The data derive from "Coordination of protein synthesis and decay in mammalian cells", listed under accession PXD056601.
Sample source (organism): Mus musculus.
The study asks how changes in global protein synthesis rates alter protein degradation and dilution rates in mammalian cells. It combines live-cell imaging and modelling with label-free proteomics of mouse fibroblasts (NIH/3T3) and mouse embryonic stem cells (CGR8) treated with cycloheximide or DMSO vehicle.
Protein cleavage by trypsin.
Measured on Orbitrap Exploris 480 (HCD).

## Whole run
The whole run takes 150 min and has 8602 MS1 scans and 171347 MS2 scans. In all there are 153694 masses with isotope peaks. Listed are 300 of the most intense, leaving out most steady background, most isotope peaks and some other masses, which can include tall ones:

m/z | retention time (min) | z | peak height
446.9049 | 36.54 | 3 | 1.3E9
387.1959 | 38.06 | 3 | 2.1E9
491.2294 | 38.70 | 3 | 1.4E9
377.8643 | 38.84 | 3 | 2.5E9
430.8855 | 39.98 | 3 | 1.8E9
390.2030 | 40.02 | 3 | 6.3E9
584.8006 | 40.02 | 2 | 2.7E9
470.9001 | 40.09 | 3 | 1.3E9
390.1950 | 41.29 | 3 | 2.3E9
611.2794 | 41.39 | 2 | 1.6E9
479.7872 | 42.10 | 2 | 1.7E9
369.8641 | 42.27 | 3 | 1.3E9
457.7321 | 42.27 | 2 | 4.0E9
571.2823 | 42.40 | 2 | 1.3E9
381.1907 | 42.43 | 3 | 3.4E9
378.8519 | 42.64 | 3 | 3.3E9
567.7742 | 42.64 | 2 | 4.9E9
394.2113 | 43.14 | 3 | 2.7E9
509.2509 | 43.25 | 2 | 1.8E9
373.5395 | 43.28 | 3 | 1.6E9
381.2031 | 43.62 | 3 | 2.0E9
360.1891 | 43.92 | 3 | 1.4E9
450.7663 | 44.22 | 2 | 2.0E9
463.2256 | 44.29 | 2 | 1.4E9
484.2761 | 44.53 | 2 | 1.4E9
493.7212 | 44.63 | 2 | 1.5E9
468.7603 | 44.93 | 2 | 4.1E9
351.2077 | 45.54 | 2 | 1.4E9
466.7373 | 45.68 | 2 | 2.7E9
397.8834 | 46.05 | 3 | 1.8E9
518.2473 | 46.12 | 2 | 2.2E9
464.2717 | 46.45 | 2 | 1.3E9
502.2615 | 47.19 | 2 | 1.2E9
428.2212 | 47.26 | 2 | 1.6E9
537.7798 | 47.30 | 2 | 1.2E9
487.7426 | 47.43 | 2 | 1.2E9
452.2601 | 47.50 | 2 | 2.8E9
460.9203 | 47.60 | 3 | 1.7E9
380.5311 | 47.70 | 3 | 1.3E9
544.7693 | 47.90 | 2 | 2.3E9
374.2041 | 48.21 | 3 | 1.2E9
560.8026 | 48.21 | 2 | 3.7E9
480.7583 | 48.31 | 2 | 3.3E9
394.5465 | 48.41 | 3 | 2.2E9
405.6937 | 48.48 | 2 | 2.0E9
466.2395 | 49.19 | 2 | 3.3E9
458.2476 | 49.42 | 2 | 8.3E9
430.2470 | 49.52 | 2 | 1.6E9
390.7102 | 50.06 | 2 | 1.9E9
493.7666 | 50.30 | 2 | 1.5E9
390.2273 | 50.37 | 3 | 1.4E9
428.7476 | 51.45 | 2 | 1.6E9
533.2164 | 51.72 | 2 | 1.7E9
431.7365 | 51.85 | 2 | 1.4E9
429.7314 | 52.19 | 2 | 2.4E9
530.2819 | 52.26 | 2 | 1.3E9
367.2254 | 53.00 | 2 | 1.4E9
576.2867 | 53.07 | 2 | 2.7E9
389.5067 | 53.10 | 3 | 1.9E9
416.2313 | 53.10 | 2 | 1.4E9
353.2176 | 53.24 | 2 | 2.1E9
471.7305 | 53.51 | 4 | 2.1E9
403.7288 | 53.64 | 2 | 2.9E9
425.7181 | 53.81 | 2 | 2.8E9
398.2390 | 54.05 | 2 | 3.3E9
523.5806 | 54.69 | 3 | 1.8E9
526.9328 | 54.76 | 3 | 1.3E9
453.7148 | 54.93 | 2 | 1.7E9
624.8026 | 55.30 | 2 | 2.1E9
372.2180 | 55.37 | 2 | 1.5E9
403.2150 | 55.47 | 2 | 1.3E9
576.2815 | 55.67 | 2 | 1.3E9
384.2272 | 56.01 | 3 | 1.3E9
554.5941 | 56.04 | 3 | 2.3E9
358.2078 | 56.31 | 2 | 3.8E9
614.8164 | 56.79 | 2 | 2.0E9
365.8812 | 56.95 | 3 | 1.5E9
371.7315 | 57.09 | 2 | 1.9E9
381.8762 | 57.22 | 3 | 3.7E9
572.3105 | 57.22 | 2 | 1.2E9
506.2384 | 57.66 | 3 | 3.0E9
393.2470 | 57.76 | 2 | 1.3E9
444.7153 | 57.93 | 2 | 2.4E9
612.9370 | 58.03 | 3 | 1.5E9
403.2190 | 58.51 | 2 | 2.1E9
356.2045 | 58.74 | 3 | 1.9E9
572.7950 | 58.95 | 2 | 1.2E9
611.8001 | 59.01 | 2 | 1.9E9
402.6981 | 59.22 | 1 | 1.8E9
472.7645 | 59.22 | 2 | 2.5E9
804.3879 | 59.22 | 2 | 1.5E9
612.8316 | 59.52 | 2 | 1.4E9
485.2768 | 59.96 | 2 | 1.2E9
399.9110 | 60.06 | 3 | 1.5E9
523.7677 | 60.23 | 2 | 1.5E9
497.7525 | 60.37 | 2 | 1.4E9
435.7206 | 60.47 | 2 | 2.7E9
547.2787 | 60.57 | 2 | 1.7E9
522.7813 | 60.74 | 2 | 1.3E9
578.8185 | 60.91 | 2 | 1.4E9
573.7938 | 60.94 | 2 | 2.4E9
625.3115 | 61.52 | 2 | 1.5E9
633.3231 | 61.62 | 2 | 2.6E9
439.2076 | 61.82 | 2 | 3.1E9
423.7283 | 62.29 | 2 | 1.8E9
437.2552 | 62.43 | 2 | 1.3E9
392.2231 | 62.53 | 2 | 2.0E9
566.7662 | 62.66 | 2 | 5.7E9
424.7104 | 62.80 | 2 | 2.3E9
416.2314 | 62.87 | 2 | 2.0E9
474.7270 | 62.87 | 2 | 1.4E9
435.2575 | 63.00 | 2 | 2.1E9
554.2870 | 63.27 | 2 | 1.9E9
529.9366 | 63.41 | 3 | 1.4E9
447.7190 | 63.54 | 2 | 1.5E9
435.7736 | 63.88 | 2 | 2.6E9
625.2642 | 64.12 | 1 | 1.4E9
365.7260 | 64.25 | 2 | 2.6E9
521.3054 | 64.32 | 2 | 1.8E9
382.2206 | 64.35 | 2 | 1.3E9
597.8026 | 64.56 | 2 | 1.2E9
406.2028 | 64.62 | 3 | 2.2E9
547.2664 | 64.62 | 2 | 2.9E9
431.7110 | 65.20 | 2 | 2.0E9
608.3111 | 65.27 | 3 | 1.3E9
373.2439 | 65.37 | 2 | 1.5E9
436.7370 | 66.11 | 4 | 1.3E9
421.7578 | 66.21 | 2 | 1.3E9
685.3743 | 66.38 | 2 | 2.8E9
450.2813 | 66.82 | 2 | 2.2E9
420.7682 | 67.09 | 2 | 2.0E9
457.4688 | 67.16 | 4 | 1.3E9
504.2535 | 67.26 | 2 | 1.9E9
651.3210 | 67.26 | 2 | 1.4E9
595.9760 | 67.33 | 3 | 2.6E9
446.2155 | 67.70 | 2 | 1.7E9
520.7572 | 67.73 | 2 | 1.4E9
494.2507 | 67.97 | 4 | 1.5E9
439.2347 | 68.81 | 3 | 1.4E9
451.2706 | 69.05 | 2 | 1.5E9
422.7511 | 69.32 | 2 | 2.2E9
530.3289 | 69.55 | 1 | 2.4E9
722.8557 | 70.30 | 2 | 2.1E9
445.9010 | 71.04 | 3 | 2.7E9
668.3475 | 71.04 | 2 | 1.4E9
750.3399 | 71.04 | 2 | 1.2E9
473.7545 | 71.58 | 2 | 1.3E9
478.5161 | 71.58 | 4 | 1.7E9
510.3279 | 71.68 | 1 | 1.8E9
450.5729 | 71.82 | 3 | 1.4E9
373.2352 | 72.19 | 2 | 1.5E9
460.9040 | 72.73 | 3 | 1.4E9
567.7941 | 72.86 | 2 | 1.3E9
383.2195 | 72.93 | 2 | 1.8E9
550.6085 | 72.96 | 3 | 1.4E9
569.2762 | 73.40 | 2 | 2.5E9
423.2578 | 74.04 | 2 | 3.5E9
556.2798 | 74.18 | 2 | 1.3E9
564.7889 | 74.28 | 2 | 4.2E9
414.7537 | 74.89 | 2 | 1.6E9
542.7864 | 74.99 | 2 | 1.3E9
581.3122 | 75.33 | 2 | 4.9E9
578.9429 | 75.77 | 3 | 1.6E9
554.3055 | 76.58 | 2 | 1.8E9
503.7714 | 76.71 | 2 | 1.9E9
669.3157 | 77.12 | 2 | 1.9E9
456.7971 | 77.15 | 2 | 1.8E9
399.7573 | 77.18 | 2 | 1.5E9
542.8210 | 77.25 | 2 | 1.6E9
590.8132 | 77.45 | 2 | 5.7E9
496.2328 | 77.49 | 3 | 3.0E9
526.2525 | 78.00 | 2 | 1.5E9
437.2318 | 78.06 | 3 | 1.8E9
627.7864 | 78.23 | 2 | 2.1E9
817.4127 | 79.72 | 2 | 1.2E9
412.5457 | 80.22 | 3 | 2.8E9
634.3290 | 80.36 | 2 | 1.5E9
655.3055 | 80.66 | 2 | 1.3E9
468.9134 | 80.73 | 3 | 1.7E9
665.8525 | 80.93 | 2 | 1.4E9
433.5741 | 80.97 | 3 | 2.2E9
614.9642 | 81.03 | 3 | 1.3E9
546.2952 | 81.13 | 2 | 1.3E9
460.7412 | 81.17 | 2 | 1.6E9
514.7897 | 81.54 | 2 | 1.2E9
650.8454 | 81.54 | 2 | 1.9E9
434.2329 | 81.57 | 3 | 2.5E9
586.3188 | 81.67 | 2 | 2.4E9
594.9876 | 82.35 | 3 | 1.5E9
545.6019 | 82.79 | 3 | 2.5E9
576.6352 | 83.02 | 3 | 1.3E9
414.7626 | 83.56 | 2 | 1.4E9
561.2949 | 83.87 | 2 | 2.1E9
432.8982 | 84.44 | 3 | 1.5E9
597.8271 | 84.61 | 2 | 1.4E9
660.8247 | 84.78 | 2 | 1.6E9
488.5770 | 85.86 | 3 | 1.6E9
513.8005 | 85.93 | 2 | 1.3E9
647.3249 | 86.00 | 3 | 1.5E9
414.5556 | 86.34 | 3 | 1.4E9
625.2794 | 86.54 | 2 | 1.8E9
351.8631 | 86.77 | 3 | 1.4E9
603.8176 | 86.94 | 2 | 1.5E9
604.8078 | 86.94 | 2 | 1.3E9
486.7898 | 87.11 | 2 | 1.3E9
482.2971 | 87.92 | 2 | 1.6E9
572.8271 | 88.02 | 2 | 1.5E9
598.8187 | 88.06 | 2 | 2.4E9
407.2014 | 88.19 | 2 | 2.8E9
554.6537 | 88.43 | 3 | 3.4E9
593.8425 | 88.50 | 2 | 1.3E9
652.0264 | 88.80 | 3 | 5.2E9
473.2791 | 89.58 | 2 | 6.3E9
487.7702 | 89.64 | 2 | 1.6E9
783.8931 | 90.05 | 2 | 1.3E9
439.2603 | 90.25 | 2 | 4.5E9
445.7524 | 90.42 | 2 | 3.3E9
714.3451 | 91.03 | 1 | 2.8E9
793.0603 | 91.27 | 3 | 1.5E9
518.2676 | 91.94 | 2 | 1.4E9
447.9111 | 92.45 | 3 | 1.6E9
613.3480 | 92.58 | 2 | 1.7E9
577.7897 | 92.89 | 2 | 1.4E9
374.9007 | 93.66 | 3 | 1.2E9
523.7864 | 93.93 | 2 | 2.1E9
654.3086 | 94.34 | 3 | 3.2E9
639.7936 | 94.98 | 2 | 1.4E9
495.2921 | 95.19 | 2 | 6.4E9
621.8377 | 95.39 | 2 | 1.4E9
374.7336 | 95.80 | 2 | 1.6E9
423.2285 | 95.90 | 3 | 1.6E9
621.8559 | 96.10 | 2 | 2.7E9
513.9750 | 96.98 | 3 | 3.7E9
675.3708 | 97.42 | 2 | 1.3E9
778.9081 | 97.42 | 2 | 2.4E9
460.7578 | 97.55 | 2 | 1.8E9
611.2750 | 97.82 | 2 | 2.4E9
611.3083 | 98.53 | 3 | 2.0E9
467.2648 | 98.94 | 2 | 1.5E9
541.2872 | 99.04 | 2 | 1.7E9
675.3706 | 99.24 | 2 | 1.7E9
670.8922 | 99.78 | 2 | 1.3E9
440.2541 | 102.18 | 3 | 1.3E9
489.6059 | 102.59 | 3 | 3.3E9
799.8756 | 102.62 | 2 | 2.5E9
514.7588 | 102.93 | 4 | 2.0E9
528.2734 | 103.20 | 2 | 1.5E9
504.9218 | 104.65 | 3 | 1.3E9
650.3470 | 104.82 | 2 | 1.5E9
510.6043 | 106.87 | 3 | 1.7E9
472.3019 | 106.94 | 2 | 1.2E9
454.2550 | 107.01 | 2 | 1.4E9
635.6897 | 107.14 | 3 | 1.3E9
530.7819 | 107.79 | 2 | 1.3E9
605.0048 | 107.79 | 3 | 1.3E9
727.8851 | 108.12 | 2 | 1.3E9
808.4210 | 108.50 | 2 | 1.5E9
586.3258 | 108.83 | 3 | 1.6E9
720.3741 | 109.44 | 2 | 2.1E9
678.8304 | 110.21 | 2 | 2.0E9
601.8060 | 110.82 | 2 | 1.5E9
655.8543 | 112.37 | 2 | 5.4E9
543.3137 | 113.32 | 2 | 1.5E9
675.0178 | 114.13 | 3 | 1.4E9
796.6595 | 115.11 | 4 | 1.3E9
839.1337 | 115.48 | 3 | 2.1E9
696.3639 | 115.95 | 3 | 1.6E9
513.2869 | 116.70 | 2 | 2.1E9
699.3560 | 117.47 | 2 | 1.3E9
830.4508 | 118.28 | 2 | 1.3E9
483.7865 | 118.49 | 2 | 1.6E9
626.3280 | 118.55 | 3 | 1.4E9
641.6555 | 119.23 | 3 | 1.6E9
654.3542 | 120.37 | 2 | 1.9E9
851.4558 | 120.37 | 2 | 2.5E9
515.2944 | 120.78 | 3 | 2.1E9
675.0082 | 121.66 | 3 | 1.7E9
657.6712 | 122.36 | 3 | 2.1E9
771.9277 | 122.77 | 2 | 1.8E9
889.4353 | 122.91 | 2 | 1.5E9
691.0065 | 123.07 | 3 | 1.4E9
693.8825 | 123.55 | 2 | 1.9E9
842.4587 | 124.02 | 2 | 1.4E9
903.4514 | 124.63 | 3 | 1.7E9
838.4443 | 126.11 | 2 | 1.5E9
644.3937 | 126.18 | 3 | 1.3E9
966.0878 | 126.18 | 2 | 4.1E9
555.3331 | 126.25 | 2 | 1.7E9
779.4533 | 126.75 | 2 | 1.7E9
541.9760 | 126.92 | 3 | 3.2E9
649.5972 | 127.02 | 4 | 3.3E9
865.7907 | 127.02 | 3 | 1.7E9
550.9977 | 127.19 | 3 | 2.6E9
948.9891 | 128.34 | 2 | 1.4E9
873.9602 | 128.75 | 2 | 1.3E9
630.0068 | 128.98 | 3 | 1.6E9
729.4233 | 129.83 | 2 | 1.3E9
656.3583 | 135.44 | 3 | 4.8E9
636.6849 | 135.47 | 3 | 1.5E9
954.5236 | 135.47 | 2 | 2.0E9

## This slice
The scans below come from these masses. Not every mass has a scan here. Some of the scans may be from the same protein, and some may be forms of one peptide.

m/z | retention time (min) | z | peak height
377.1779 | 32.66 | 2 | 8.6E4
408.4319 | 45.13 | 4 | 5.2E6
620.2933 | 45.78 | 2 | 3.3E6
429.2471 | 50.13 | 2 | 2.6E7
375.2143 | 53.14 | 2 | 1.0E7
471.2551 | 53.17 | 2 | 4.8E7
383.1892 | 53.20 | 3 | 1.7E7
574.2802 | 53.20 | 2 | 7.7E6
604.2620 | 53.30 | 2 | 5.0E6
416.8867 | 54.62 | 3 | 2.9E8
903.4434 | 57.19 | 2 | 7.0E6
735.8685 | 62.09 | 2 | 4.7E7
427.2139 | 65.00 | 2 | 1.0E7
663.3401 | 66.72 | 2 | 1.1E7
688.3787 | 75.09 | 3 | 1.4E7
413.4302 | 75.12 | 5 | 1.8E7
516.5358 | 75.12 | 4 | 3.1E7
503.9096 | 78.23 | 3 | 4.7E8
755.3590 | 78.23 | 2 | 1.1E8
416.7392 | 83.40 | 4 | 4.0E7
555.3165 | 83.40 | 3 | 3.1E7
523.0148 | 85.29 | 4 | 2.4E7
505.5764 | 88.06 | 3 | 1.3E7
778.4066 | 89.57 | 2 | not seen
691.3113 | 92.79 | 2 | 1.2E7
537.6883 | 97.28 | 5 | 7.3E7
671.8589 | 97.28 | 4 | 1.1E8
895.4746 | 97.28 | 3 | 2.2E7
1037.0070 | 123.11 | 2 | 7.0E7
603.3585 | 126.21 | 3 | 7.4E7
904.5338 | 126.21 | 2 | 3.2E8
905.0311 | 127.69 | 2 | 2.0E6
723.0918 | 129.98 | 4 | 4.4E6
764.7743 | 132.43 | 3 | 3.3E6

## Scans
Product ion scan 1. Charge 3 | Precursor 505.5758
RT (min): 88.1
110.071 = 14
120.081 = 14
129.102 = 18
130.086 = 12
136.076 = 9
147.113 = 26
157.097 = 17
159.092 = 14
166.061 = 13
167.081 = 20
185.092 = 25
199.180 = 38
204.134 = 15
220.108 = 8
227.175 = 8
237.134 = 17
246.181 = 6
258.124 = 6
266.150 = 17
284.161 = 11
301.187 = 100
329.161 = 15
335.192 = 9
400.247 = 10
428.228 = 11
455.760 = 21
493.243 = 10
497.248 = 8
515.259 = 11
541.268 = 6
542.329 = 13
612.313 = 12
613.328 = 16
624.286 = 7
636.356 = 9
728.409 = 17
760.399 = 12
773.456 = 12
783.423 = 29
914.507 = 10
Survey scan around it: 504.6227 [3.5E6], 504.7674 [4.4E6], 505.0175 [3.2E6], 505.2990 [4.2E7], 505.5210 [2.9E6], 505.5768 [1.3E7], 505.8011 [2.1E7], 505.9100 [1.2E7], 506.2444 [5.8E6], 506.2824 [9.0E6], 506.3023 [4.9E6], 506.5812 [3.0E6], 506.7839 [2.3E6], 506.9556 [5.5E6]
Proposed sequence: ILRDDFMMGASMK
Confidence: secure, 99%
Assignments: {"immonium F": 120.081, "y1-H2O": 129.102, "y1-NH3": 130.086, "y1": 147.113, "a2": 199.180, "b2": 227.175, "y5": 493.243, "b5": 613.328, "y6": 624.286, "b6": 760.399}

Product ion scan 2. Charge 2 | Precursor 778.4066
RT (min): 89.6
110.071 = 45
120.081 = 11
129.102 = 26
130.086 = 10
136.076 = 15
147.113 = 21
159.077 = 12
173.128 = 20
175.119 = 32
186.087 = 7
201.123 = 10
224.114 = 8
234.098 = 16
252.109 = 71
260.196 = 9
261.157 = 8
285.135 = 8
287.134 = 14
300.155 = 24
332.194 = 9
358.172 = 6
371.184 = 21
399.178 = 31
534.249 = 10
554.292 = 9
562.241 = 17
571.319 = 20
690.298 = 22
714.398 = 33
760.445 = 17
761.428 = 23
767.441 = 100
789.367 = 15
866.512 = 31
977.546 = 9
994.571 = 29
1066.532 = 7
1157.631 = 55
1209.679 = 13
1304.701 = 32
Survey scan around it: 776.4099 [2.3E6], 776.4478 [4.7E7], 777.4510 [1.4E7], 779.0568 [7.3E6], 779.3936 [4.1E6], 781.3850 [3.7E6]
Proposed sequence: GGHFYQVPVPLADR
Confidence: secure, 99%
Assignments: {"immonium H": 110.071, "immonium F": 120.081, "immonium Y": 136.076, "y1": 175.119, "a3": 224.114, "b3-H2O": 234.098, "b3": 252.109, "internal HF": 285.135, "internal LAD": 300.155, "a4": 371.184, "b4": 399.178, "a5": 534.249, "y5-NH3": 554.292, "b5": 562.241, "y5": 571.319, "b6": 690.298, "y7": 767.441, "b7": 789.367, "y8": 866.512, "y9-NH3": 977.546, "y9": 994.571, "y10": 1157.631, "y11": 1304.701}

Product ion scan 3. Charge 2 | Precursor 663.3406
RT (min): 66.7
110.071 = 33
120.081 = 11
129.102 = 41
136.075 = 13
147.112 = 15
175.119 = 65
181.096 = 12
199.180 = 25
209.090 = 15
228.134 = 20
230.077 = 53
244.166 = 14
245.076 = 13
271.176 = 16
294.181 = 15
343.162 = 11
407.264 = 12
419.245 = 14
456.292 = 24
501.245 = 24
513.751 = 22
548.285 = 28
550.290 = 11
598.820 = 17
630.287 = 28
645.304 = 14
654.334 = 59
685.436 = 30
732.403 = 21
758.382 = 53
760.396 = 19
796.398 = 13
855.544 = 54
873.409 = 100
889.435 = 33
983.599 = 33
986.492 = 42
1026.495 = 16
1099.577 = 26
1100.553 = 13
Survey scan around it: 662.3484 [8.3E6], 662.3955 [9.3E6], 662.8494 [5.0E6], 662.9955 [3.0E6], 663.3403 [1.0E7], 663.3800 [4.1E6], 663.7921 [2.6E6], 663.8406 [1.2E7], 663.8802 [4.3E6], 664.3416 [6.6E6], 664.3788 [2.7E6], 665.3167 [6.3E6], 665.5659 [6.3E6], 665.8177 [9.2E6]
Proposed sequence: EPLIDKEYYR
Confidence: secure, 99%
Assignments: {"immonium Y": 136.075, "y1": 175.119, "b2-H2O": 209.090, "y3": 501.245, "y8++": 550.290, "y9++": 598.820, "y4": 630.287, "p-H2O++": 654.334, "y5": 758.382, "y6": 873.409, "y7": 986.492, "y8": 1099.577}

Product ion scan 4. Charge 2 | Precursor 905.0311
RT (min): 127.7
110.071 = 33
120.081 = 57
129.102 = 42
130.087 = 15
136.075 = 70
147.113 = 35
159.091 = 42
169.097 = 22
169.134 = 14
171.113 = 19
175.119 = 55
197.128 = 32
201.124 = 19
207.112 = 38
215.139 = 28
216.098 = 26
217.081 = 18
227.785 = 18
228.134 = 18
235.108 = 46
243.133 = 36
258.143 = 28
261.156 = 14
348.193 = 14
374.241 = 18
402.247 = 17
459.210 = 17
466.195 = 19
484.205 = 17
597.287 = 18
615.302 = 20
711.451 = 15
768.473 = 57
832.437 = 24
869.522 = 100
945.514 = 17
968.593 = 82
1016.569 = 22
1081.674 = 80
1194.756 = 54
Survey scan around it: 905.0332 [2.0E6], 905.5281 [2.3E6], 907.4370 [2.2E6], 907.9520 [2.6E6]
Proposed sequence: Q[+0.9840]LDSGLLLVTGPLVINR
Confidence: secure, 98%
Assignments: {"internal GL": 171.113, "y1": 175.119, "internal VT": 201.124, "a2": 215.139, "internal IN": 228.134, "b2": 243.133, "internal SGL": 258.143, "y3": 402.247, "b5-H2O": 484.205, "b6-H2O": 597.287, "b6": 615.302, "y6": 711.451, "y7": 768.473, "y8": 869.522, "y9": 968.593, "y10": 1081.674, "y11": 1194.756}

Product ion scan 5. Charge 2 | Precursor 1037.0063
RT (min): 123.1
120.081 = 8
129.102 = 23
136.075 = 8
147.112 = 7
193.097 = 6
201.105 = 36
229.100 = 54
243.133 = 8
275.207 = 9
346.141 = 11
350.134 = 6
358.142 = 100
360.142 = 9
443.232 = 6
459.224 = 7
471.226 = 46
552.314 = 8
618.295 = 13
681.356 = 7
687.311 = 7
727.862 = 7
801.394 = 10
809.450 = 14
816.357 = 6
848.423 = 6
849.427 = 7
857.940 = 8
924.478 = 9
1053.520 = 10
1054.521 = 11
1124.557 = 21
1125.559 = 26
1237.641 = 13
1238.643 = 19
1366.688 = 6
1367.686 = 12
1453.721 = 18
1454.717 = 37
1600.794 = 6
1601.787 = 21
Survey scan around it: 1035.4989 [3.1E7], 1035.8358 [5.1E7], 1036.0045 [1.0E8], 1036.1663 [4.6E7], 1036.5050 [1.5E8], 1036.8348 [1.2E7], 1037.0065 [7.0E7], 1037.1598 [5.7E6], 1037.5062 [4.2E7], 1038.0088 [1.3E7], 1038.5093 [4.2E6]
Proposed sequence: CLELFTELAEDKENYKK
Confidence: secure, 99%
Assignments: {"immonium F": 120.081, "y1-H2O": 129.102, "immonium Y": 136.075, "y1": 147.112, "y2": 275.207, "b3": 346.141, "b4": 459.224, "y4": 552.314, "y5": 681.356, "y6": 809.450, "y7": 924.478, "y8": 1053.520, "y8 13C": 1054.521, "y9": 1124.557, "y9 13C": 1125.559, "y10": 1237.641, "y11": 1366.688}

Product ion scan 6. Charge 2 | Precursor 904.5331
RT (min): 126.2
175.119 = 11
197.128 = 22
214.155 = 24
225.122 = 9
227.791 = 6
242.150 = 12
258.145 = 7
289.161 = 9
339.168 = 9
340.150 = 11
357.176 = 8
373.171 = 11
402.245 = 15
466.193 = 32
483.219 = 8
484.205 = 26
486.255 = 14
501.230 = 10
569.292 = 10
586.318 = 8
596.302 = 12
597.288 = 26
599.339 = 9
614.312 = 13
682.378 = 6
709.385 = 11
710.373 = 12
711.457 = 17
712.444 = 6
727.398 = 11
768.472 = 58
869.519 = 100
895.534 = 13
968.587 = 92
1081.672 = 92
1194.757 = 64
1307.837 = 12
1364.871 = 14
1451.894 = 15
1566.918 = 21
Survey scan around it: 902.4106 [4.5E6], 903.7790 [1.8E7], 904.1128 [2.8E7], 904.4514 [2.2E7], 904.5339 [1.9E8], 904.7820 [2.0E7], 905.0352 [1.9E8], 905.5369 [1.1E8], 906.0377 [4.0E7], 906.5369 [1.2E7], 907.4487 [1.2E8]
Relative to scan 4, the neutral mass is about 1.00 Da lighter. Recurring here: scan 4's y1, y3, y6, y7, y8, y9, y10 and y11. Moved by the same mass: that scan's b6 to 614.312.
Proposed sequence: QLDSGLLLVTGPLVINR
Confidence: secure, 99%
Assignments: {"y1": 175.119, "a2": 214.155, "b2-NH3": 225.122, "b2": 242.150, "internal SGL": 258.145, "y2": 289.161, "b3-H2O": 339.168, "b3-NH3": 340.150, "b3": 357.176, "internal LDSG": 373.171, "y3": 402.245, "b5-H2O": 483.219, "b5-NH3": 484.205, "b5": 501.230, "a6": 586.318, "b6-H2O": 596.302, "b6-NH3": 597.288, "b6": 614.312, "b7-H2O": 709.385, "b7-NH3": 710.373, "y6": 711.457, "b7": 727.398, "y7": 768.472, "y8": 869.519, "p-H2O++": 895.534, "y9": 968.587, "y10": 1081.672, "y11": 1194.757, "y12": 1307.837, "y13": 1364.871, "y14": 1451.894, "y15": 1566.918}

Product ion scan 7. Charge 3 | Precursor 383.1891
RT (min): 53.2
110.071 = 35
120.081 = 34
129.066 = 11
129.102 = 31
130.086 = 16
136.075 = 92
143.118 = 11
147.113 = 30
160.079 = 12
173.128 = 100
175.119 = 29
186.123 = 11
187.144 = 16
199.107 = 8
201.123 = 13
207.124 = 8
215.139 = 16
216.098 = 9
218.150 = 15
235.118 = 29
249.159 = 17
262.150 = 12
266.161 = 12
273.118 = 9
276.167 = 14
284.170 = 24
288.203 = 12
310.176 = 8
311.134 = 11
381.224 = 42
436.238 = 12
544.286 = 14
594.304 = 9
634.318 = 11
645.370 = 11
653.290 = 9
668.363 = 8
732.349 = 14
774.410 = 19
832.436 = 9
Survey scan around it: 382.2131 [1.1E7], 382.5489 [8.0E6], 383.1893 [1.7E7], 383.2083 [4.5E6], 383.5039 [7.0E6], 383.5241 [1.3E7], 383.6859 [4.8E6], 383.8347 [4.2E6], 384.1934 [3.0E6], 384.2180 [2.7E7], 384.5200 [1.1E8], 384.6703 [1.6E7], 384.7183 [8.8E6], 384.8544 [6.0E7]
Proposed sequence: SLTNGMYPHK
Confidence: secure, 99%
Assignments: {"immonium H": 110.071, "y1-H2O": 129.102, "y1-NH3": 130.086, "immonium Y": 136.075, "y1": 147.113, "a2": 173.128, "internal LT-CO": 187.144, "b2": 201.123, "internal PH-CO": 207.124, "internal LT": 215.139, "internal TN": 216.098, "internal PH": 235.118, "y2-H2O": 266.161, "internal TNG": 273.118, "y2": 284.170, "y3": 381.224, "y4": 544.286, "y6": 732.349}

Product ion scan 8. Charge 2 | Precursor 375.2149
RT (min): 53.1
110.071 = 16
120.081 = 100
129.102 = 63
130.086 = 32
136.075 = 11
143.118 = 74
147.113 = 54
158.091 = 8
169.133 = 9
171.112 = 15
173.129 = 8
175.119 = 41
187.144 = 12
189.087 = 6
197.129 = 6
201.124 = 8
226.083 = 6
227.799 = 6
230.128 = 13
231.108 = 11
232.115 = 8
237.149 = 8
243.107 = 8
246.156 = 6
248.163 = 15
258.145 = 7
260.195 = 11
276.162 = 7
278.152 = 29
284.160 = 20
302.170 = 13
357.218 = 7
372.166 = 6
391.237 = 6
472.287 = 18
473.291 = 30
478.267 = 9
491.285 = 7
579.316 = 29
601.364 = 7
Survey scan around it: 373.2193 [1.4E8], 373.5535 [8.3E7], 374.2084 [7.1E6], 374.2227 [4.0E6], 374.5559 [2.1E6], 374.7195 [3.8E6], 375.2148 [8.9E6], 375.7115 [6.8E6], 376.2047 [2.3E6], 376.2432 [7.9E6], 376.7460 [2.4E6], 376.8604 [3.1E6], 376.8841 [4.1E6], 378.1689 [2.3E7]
Proposed sequence: AVTSIMK
Confidence: secure, 99%
Assignments: {"y1-H2O": 129.102, "y1-NH3": 130.086, "a2": 143.118, "y1": 147.113, "b2": 171.112, "y2": 278.152, "internal TSI-H2O": 284.160, "internal TSI": 302.170, "y3": 391.237, "y4": 478.267, "y5": 579.316}

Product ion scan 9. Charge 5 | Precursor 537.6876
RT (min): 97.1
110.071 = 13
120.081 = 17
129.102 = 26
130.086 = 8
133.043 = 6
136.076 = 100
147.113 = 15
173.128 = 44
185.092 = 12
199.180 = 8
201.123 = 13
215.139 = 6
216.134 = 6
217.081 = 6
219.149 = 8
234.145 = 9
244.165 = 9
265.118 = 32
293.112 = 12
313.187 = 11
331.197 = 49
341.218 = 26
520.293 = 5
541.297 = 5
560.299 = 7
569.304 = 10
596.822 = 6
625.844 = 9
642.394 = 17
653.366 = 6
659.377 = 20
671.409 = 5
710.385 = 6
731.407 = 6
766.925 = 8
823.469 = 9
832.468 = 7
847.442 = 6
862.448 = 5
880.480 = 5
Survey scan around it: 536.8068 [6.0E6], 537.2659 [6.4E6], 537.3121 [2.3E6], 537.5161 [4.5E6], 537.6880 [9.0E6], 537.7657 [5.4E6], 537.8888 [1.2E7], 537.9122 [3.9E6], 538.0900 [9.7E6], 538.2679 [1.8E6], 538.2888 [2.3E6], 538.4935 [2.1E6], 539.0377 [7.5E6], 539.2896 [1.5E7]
Proposed sequence: YESLTDPSKLDSGKELHINLIPSK
Confidence: probable, 90%
Assignments: {"immonium H": 110.071, "y1-H2O": 129.102, "y1-NH3": 130.086, "immonium Y": 136.076, "y1": 147.113, "internal SL-CO": 173.128, "internal PS": 185.092, "internal SL": 201.123, "internal LT": 215.139, "y2-H2O": 216.134, "internal ES": 217.081, "y2": 234.145, "a2": 265.118, "b2": 293.112, "y3-H2O": 313.187, "y3": 331.197, "internal INL": 341.218, "internal PSKLD": 541.297, "y18+++": 659.377, "y6": 671.409, "y20+++": 731.407, "y14-H2O++": 766.925, "y15-H2O++": 823.469, "y15++": 832.468}

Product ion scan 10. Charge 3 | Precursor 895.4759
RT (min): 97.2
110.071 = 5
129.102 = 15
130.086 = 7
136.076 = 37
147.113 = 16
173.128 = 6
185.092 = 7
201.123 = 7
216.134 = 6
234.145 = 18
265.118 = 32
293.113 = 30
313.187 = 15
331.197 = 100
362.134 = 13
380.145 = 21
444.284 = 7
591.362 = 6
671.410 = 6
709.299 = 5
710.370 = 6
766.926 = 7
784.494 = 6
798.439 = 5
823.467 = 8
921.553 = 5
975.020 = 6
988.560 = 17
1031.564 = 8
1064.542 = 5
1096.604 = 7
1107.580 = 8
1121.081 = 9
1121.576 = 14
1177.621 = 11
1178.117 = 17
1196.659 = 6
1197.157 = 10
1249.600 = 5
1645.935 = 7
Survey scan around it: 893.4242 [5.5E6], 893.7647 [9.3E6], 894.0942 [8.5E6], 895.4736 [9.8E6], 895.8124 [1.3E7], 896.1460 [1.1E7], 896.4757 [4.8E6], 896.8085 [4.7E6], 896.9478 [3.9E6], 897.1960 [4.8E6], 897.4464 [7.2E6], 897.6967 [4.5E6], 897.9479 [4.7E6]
The same neutral mass as scan 9, in a different charge state and at about the same time. The peaks in common include that scan's b2, y1, y2, y3 and y6.
Proposed sequence: YESLTDPSKLDSGKELHINLIPSK
Confidence: secure, 99%
Assignments: {"immonium H": 110.071, "y1-H2O": 129.102, "y1-NH3": 130.086, "immonium Y": 136.076, "y1": 147.113, "internal SL-CO": 173.128, "internal PS": 185.092, "internal SL": 201.123, "y2-H2O": 216.134, "y2": 234.145, "a2": 265.118, "b2": 293.113, "y3-H2O": 313.187, "y3": 331.197, "b3-H2O": 362.134, "b3": 380.145, "y4": 444.284, "y6": 671.410, "b6": 709.299, "y14-H2O++": 766.926, "y7": 784.494, "y15-H2O++": 823.467, "y8": 921.553, "y18++": 988.560, "b19++": 1064.542, "y20++": 1096.604, "b20++": 1121.081, "b20++ 13C": 1121.576, "b21++": 1177.621, "b21++ 13C": 1178.117, "y22++": 1196.659, "y22++ 13C": 1197.157, "b11": 1249.600, "y15-H2O": 1645.935}

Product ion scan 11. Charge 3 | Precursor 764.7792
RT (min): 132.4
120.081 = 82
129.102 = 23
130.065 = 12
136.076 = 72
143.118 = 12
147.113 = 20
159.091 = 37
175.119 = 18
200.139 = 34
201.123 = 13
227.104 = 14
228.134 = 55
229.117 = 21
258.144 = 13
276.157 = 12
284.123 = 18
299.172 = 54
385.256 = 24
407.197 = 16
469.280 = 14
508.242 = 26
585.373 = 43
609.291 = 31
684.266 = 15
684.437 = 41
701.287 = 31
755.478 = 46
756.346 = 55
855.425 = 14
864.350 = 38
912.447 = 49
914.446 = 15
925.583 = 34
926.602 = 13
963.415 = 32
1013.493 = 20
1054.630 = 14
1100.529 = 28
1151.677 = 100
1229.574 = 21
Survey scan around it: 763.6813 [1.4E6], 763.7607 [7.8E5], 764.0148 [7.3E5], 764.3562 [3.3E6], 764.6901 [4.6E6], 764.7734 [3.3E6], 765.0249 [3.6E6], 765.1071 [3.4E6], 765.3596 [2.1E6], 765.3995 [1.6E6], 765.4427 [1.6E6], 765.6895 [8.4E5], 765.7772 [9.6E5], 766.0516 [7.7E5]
Proposed sequence: NLAIGIGIQNFPEGLAVSLPLR
Confidence: probable, 90%
Assignments: {"immonium F": 120.081, "y1": 175.119, "a2": 200.139, "internal SL": 201.123, "internal PE": 227.104, "b2": 228.134, "internal AVS": 258.144, "internal PEG": 284.123, "b3": 299.172, "y3": 385.256, "b5": 469.280, "y5": 585.373, "y6": 684.437, "y7": 755.478, "y9": 925.583, "y10": 1054.630, "y11": 1151.677}
Probably mixed in: WGEAGAEYVVESTGVFTTMEK, 3+, precursor 764.35. Ions: y1 147.113, y2 276.157, y3 407.197, y4 508.242, y5 609.291, b7 701.287, y7 855.425, b8 864.350, y8 912.447, b9 963.415, y9 1013.493, y10 1100.529, y11 1229.574

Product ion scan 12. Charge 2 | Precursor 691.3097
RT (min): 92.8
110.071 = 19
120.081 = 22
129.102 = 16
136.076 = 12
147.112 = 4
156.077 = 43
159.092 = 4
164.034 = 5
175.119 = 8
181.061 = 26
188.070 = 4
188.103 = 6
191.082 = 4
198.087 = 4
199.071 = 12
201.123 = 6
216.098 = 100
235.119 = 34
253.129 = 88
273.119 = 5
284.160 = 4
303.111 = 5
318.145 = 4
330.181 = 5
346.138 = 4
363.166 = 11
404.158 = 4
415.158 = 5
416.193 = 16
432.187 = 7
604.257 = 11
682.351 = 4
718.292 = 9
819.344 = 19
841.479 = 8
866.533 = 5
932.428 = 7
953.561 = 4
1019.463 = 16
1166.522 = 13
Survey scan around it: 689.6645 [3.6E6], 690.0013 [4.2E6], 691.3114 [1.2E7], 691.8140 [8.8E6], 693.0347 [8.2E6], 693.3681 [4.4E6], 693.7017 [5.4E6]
Proposed sequence: SQFSLTNGMYPH
Confidence: secure, 99%
Assignments: {"immonium H": 110.071, "immonium F": 120.081, "immonium Y": 136.076, "y1": 156.077, "a2": 188.103, "b2-H2O": 198.087, "b2-NH3": 199.071, "internal SL": 201.123, "b2": 216.098, "y2-H2O": 235.119, "y2": 253.129, "internal TNG": 273.119, "internal NGM": 303.111, "b3-NH3": 346.138, "b3": 363.166, "internal TNGM": 404.158, "y3": 416.193, "b4-H2O": 432.187, "y5": 604.257, "y6": 718.292, "y7": 819.344, "y8": 932.428, "y9": 1019.463, "y10": 1166.522}

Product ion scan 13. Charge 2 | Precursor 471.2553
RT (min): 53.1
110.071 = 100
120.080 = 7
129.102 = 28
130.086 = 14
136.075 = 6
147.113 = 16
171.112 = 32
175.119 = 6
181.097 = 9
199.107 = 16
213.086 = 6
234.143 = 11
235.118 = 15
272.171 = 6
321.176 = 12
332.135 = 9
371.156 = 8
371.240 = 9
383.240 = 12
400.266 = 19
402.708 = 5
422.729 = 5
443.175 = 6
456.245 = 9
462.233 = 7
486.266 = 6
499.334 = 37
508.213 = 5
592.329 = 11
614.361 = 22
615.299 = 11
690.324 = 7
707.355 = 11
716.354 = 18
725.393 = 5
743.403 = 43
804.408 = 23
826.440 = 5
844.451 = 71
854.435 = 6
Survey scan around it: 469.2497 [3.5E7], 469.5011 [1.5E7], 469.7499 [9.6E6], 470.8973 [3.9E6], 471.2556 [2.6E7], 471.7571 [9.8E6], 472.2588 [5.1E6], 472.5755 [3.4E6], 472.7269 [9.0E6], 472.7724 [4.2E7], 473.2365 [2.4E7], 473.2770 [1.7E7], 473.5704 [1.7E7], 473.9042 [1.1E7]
Proposed sequence: PTEDVPRK
Confidence: secure, 99%
Assignments: {"y1-H2O": 129.102, "y1-NH3": 130.086, "y1": 147.113, "a2": 171.112, "b2-H2O": 181.097, "b2": 199.107, "y3-NH3": 383.240, "y3": 400.266, "y7++": 422.729, "b4": 443.175, "y4": 499.334, "y5": 614.361, "y6-H2O": 725.393, "y6": 743.403, "y7-H2O": 826.440, "y7": 844.451}

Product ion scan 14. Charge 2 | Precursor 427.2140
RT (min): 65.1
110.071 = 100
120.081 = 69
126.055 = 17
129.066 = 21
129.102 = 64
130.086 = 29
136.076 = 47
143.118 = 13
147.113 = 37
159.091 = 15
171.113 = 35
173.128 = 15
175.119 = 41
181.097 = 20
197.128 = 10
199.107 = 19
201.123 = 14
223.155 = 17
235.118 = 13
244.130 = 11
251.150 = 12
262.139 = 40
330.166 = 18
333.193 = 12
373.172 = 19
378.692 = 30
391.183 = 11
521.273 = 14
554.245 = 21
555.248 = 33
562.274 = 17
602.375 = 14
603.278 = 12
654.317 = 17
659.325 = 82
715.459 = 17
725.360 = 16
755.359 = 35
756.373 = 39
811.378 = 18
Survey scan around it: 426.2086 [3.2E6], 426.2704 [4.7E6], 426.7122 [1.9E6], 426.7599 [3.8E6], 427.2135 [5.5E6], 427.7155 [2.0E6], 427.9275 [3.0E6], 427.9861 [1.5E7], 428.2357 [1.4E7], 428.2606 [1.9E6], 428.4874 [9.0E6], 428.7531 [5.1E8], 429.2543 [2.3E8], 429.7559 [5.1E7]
Proposed sequence: GAGFSTWK
Confidence: secure, 98%
Assignments: {"immonium F": 120.081, "b2": 129.066, "y1-H2O": 129.102, "y1-NH3": 130.086, "y1": 147.113, "immonium W": 159.091, "y2": 333.193, "y4": 521.273, "y6": 725.360}

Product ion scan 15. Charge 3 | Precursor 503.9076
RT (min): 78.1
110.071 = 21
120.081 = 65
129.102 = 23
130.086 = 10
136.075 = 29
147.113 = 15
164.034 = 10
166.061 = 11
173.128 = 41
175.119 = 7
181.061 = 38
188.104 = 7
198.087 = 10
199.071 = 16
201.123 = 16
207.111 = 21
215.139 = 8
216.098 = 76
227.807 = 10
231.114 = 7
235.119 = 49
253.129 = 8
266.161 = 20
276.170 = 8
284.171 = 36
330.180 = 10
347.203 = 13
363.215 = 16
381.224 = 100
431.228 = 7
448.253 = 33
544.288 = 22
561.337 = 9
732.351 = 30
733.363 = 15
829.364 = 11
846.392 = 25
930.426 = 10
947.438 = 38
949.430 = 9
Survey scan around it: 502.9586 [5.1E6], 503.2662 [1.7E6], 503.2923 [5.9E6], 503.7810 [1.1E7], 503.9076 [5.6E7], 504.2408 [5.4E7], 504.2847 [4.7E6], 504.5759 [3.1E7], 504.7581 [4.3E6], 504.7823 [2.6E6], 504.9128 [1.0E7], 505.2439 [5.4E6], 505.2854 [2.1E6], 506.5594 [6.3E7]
Compared with scan 12, the neutral mass is about 128.10 Da heavier. The peaks in common include that scan's b2. Moved by the same mass: that scan's y1 to 284.171 (y2 here), y2 to 381.224 (y3 here), y3 to 544.288 (y4 here), y5 to 732.351 (y6 here), y6 to 846.392 (y7 here).
Proposed sequence: SQFSLTNGMYPHK
Confidence: secure, 99%
Assignments: {"immonium H": 110.071, "immonium F": 120.081, "y1-H2O": 129.102, "y1-NH3": 130.086, "immonium Y": 136.075, "y1": 147.113, "internal SL-CO": 173.128, "a2": 188.104, "b2-H2O": 198.087, "b2-NH3": 199.071, "internal SL": 201.123, "internal LT": 215.139, "b2": 216.098, "internal PH": 235.119, "y2-H2O": 266.161, "y2": 284.171, "y3-H2O": 363.215, "y3": 381.224, "y4": 544.288, "y6": 732.351, "y7-NH3": 829.364, "y7": 846.392, "y8": 947.438}
Probably mixed in: FKASDLDGDLTATR, 3+, precursor 503.92. Ions: y1 175.119, b2 276.170, y3 347.203, y4 448.253, y5 561.337, b9 949.430

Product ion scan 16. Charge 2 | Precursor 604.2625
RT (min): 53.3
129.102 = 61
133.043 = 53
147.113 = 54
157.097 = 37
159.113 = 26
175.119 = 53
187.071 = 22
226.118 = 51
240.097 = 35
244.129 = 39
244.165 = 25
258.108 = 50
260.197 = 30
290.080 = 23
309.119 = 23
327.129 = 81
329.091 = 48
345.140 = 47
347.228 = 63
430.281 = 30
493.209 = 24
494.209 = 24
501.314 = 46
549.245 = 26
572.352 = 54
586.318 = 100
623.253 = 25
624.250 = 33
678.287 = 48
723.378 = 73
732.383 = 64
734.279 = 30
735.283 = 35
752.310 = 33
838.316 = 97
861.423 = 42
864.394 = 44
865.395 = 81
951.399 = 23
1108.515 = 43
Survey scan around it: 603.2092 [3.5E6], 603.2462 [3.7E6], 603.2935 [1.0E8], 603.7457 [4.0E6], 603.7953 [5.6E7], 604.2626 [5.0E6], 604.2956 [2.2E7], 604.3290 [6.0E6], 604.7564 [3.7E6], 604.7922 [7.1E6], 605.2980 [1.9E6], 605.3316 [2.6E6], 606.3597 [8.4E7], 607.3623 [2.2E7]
Proposed sequence: EGC[+57.0215]EC[+57.0215]AAALAR
Confidence: secure, 99%
Assignments: {"immonium C(cam)": 133.043, "y1": 175.119, "b2": 187.071, "b3-H2O": 329.091, "y4": 430.281, "y5": 501.314, "y6": 572.352, "y7": 732.383, "y8": 861.423}
Probably mixed in: EGALC[+57.0215]EENMR, 2+, precursor 604.75. Ions: b3 258.108, y4 549.245, y5 678.287, y6 838.316, y7 951.399

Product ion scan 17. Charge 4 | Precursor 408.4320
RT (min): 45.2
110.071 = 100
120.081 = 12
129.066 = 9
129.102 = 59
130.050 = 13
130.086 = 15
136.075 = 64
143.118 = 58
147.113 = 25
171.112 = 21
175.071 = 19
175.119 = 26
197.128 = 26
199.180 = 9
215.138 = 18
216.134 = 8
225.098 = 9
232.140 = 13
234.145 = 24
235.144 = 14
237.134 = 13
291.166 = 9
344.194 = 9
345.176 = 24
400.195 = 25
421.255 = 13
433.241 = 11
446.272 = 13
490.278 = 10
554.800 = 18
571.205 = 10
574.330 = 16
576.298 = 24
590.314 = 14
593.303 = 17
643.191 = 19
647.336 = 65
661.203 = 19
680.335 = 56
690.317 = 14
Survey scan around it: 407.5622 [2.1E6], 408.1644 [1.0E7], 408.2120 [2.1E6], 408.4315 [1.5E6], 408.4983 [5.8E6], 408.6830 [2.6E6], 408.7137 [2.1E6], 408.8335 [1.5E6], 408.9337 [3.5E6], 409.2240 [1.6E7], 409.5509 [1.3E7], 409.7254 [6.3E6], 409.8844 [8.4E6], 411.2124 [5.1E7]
Proposed sequence: unassigned

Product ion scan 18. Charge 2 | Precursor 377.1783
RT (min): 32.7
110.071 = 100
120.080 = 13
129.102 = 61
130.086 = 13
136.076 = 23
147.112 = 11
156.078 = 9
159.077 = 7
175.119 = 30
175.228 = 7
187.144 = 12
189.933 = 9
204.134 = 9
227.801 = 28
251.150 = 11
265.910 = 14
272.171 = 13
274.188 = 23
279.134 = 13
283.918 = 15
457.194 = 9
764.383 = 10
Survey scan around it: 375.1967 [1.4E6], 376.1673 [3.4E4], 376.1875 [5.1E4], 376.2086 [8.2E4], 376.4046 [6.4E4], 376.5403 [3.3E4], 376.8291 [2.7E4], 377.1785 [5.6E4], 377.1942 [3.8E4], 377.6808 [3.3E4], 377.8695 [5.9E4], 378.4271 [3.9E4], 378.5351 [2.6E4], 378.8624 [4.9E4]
Proposed sequence: unknown

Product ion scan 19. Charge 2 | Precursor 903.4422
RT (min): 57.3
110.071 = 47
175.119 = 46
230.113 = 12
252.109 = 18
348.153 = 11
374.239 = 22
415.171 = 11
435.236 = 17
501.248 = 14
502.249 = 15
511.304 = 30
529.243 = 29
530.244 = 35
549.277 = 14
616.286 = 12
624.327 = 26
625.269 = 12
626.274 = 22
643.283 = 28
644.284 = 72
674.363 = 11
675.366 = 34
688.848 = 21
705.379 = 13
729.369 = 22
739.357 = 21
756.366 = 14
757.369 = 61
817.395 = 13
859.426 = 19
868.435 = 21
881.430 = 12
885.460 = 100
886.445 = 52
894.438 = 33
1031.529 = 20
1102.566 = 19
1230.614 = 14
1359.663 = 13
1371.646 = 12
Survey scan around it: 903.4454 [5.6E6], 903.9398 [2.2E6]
Proposed sequence: AASAEEQATIERNPYR
Confidence: probable, 90%
Assignments: {"y1": 175.119, "b3": 230.113, "y3": 435.236, "y4": 549.277, "y10++": 624.327, "y11++": 688.848, "y5": 705.379, "y6-NH3": 817.395, "p-H2O++": 894.438, "y8-NH3": 1031.529, "y9-NH3": 1102.566, "y10-NH3": 1230.614, "y11-NH3": 1359.663, "b13": 1371.646}

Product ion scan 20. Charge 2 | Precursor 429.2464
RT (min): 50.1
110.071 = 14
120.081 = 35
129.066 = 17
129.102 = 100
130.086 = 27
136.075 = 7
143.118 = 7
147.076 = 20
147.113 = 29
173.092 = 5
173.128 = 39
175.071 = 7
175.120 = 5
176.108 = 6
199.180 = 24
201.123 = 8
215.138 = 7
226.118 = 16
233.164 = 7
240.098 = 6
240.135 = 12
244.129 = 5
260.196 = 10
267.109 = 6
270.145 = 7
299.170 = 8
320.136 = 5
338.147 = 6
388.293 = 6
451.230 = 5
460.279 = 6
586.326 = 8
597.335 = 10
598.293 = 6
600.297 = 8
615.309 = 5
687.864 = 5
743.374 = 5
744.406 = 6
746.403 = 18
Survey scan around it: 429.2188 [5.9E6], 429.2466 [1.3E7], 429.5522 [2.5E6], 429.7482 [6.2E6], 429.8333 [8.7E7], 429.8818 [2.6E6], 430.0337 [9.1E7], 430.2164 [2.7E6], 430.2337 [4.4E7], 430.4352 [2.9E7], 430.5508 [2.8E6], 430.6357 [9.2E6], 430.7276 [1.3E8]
Proposed sequence: IFHEALK
Confidence: secure, 99%
Assignments: {"immonium H": 110.071, "immonium F": 120.081, "y1-H2O": 129.102, "y1-NH3": 130.086, "y1": 147.113, "a2": 233.164, "y2": 260.196, "y5++": 299.170, "internal HEA-H2O": 320.136, "internal HEA": 338.147, "internal HEAL": 451.230, "y4": 460.279, "y5": 597.335, "b5": 598.293, "y6": 744.406}

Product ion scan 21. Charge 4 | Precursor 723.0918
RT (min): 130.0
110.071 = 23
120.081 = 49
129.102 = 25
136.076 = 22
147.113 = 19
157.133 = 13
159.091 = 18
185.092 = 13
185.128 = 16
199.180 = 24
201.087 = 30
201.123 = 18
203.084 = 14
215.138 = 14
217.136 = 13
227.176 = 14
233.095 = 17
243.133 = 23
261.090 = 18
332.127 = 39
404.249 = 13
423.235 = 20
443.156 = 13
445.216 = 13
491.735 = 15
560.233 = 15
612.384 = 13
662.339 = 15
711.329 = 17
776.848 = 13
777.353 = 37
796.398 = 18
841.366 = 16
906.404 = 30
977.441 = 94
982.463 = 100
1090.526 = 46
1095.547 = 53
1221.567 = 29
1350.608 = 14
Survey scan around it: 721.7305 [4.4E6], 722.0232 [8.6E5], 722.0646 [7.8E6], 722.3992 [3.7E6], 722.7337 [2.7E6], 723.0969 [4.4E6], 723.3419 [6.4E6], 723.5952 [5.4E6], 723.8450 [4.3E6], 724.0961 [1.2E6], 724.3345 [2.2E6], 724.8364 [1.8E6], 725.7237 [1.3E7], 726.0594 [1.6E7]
Proposed sequence: LATHPFEADLLEMAEMIAEDEEKEK
Confidence: secure, 99%
Assignments: {"immonium H": 110.071, "immonium F": 120.081, "y1-H2O": 129.102, "y1": 147.113, "a2": 157.133, "b2": 185.128, "internal LL-CO": 199.180, "internal EA": 201.087, "internal MA": 203.084, "internal LE-CO": 215.138, "internal LL": 227.176, "internal EM-CO": 233.095, "internal LE": 243.133, "internal EM": 261.090, "internal EMA": 332.127, "y3": 404.249, "b4": 423.235, "b9++": 491.735, "internal PFEAD": 560.233, "y5": 662.339, "y12++": 711.329, "y13++": 776.848, "b7": 796.398, "y14++": 841.366, "y7": 906.404, "y8": 977.441, "b9": 982.463, "y9": 1090.526, "b10": 1095.547, "y10": 1221.567, "y11": 1350.608}

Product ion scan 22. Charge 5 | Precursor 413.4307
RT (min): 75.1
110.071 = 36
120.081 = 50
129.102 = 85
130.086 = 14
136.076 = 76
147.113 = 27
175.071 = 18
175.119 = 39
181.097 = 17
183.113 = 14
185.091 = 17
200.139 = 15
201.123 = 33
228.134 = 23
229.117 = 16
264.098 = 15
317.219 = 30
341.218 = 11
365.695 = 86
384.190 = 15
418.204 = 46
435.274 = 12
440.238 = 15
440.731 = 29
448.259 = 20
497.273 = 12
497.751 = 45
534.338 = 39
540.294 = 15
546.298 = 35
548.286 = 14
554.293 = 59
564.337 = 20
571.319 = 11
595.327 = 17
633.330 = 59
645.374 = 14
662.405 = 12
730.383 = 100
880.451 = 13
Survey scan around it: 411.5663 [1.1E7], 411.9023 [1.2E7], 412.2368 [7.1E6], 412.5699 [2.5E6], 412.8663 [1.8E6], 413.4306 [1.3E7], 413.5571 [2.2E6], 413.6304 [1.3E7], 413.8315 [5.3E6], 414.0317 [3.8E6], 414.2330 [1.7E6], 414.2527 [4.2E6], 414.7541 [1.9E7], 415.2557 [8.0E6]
Proposed sequence: LDSGKELHINLIPSKQDR
Confidence: secure, 99%
Assignments: {"immonium H": 110.071, "y1": 175.119, "internal PS": 185.091, "internal IN-CO": 200.139, "a2": 201.123, "internal IN": 228.134, "b2": 229.117, "internal INL": 341.218, "y6++": 365.695, "y3": 418.204, "b8++": 440.731, "b9++": 497.273, "y4": 546.298, "b10++": 554.293, "y5": 633.330, "y6": 730.383, "b8": 880.451}

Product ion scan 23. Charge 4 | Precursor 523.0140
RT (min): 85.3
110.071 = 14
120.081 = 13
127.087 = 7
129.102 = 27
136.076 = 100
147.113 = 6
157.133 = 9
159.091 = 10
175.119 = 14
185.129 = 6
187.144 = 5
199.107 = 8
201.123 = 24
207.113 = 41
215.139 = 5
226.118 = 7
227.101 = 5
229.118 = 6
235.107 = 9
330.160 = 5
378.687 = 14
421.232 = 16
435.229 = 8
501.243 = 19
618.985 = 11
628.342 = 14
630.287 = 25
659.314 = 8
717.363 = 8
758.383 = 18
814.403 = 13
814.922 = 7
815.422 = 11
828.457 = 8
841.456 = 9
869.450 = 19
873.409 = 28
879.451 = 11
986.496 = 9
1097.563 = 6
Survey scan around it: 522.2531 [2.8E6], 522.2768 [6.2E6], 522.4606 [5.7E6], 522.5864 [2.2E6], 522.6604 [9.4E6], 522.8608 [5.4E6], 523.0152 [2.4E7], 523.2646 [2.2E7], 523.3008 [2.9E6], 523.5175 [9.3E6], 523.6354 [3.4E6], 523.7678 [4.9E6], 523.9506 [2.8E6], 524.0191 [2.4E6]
Relative to scan 3, this peptide measures about 763.36 Da heavier. Recurring here: scan 3's y1, y3, y4, y5, y6 and y7.
Proposed sequence: YAPEFREPLIDKEYYR
Confidence: secure, 99%
Assignments: {"immonium F": 120.081, "immonium Y": 136.076, "y1": 175.119, "internal PE-CO": 199.107, "internal ID-CO": 201.123, "a2": 207.113, "internal PE": 227.101, "internal ID": 229.118, "b2": 235.107, "y3": 501.243, "y14+++": 618.985, "y4": 630.287, "internal PEFRE": 659.314, "y5": 758.383, "y12++": 814.922, "y12++ 13C": 815.422, "y6": 873.409, "y13++": 879.451, "y7": 986.496}

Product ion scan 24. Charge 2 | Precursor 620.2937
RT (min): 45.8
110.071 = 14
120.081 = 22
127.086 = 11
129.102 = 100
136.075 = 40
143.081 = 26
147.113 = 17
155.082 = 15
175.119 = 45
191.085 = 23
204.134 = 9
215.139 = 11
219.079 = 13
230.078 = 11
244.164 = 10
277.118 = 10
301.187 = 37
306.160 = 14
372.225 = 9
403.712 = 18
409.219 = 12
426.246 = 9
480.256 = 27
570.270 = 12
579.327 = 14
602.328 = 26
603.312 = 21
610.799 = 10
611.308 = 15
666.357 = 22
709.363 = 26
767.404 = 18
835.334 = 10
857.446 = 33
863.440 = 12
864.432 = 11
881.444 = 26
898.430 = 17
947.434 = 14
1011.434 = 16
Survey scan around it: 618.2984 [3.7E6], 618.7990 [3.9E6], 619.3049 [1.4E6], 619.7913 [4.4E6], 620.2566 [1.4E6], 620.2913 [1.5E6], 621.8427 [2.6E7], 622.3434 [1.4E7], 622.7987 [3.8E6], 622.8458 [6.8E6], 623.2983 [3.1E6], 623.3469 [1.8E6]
Proposed sequence: NDQNTSVAYAR selected as M+1
Confidence: secure, 99%
Assignments: {"immonium Y": 136.075, "y1": 175.119, "b2": 230.078, "y3": 409.219, "y4": 480.256, "y5": 579.327, "y6": 666.357, "y7": 767.404, "y8-H2O": 863.440, "y8": 881.444}

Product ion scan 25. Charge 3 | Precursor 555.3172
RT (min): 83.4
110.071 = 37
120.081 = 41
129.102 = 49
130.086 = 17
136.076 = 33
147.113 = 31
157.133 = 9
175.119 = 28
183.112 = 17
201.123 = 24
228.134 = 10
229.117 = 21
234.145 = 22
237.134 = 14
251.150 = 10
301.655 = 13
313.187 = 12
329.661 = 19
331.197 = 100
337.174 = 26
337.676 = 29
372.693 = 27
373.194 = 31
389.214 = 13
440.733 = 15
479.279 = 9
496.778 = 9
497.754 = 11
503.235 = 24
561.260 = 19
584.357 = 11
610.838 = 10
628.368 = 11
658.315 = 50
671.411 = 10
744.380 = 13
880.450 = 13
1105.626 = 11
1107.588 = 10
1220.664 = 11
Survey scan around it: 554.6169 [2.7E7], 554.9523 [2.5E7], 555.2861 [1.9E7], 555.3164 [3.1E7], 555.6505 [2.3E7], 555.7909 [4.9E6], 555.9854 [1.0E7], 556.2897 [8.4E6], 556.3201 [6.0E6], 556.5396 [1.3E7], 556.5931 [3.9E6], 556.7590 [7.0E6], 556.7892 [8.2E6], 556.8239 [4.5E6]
Against scan 22, this peptide measures about 399.19 Da lighter. The peaks in common include scan 22's b2, b8 and b8++. Moved by the same mass: scan 22's y4 to 147.113 (y1 here), y5 to 234.145 (y2 here), y6 to 331.197 (y3 here).
Proposed sequence: LDSGKELHINLIPSK
Confidence: secure, 99%
Assignments: {"immonium H": 110.071, "y1-H2O": 129.102, "y1-NH3": 130.086, "y1": 147.113, "a2": 201.123, "b2": 229.117, "y2": 234.145, "y3-H2O": 313.187, "y3": 331.197, "b8++": 440.733, "y13+++": 479.279, "b11++": 610.838, "y6": 671.411, "b8": 880.450, "b10": 1107.588, "b11": 1220.664}
Probably mixed in: HLDHVAALFPGDVDR, 3+, precursor 554.62. Ions: y1 175.119, b2 251.150, y3 389.214, b4 503.235, y5 561.260, y6 658.315, b7 744.380

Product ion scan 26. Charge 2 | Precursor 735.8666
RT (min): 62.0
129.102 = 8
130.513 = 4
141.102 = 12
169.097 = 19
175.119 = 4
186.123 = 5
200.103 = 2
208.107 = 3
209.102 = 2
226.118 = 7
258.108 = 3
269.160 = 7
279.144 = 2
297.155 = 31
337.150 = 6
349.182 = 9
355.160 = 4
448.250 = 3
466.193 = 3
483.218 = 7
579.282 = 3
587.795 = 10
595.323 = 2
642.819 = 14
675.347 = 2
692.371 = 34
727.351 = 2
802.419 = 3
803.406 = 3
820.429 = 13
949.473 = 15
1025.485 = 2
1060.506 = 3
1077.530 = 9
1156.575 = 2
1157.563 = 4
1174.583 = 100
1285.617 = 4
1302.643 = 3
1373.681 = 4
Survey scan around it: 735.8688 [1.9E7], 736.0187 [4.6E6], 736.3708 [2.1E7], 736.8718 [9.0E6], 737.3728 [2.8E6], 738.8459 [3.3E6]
Proposed sequence: unknown

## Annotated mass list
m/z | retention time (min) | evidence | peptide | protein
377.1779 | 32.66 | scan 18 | unlabelled | -
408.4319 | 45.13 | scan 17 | unlabelled | -
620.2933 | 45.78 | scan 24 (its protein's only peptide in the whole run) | NDQNTSVAYAR selected as M+1 | Brwd3 (rests on one peptide)
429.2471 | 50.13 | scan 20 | IFHEALK | Mrps7
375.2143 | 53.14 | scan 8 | AVTSIMK | Znf638
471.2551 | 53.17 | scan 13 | PTEDVPRK | Rpl6
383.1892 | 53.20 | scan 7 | SLTNGMYPHK | Rpl6
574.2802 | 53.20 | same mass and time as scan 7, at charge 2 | SLTNGMYPHK | Rpl6
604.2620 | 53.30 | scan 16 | EGC[+57.0215]EC[+57.0215]AAALAR | Dnaaf5
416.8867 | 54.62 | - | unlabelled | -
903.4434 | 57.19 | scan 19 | AASAEEQATIERNPYR | Mrps7
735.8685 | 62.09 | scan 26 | unlabelled | -
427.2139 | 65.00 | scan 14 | GAGFSTWK | Slc39a11
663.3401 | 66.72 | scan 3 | EPLIDKEYYR | Mrps7
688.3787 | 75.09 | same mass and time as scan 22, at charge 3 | LDSGKELHINLIPSKQDR | Hsp90aa1
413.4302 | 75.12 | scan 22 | LDSGKELHINLIPSKQDR | Hsp90aa1
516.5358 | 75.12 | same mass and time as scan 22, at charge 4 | LDSGKELHINLIPSKQDR | Hsp90aa1
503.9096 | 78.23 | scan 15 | SQFSLTNGMYPHK | Rpl6
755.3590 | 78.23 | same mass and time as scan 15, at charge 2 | SQFSLTNGMYPHK | Rpl6
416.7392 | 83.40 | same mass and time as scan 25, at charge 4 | LDSGKELHINLIPSK | Hsp90aa1
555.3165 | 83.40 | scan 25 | LDSGKELHINLIPSK | Hsp90aa1
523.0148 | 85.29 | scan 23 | YAPEFREPLIDKEYYR | Mrps7
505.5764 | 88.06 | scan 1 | ILRDDFMMGASMK | Rrp15
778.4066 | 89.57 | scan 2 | GGHFYQVPVPLADR | Mrps7
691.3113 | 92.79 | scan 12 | SQFSLTNGMYPH | Rpl6
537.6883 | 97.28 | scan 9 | YESLTDPSKLDSGKELHINLIPSK | Hsp90aa1
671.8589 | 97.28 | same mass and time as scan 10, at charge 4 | YESLTDPSKLDSGKELHINLIPSK | Hsp90aa1
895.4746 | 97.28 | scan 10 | YESLTDPSKLDSGKELHINLIPSK | Hsp90aa1
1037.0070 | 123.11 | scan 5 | CLELFTELAEDKENYKK | Hsp90aa1
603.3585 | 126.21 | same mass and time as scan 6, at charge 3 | QLDSGLLLVTGPLVINR | Rpl6
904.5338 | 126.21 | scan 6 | QLDSGLLLVTGPLVINR | Rpl6
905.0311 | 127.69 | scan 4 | Q[+0.9840]LDSGLLLVTGPLVINR | Rpl6
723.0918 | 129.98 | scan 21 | LATHPFEADLLEMAEMIAEDEEKEK | Zmym4
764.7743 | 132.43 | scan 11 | NLAIGIGIQNFPEGLAVSLPLR | Slc39a11

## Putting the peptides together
- Scans 2, 3, 19, 20 and 23: 5 peptides of Small ribosomal subunit protein uS7m (Mrps7, Q80X85). These scans cover residues 37-52, 128-150 and 164-177 of its 242 residues.
- Scans 4, 6, 7, 12, 13 and 15: 5 peptides of Large ribosomal subunit protein eL6 (Rpl6, P47911). These scans cover residues 125-132, 175-191 and 281-293 of its 296 residues.
- Scans 5, 9, 10, 22 and 25: 4 peptides of Heat shock protein HSP 90-alpha (Hsp90aa1, P07901). These scans cover residues 61-87 and 421-437 of its 733 residues.
- Scans 11 and 14: 2 peptides of Zinc transporter ZIP11 (Slc39a11, Q8BWY7). These scans cover residues 232-261 of its 342 residues.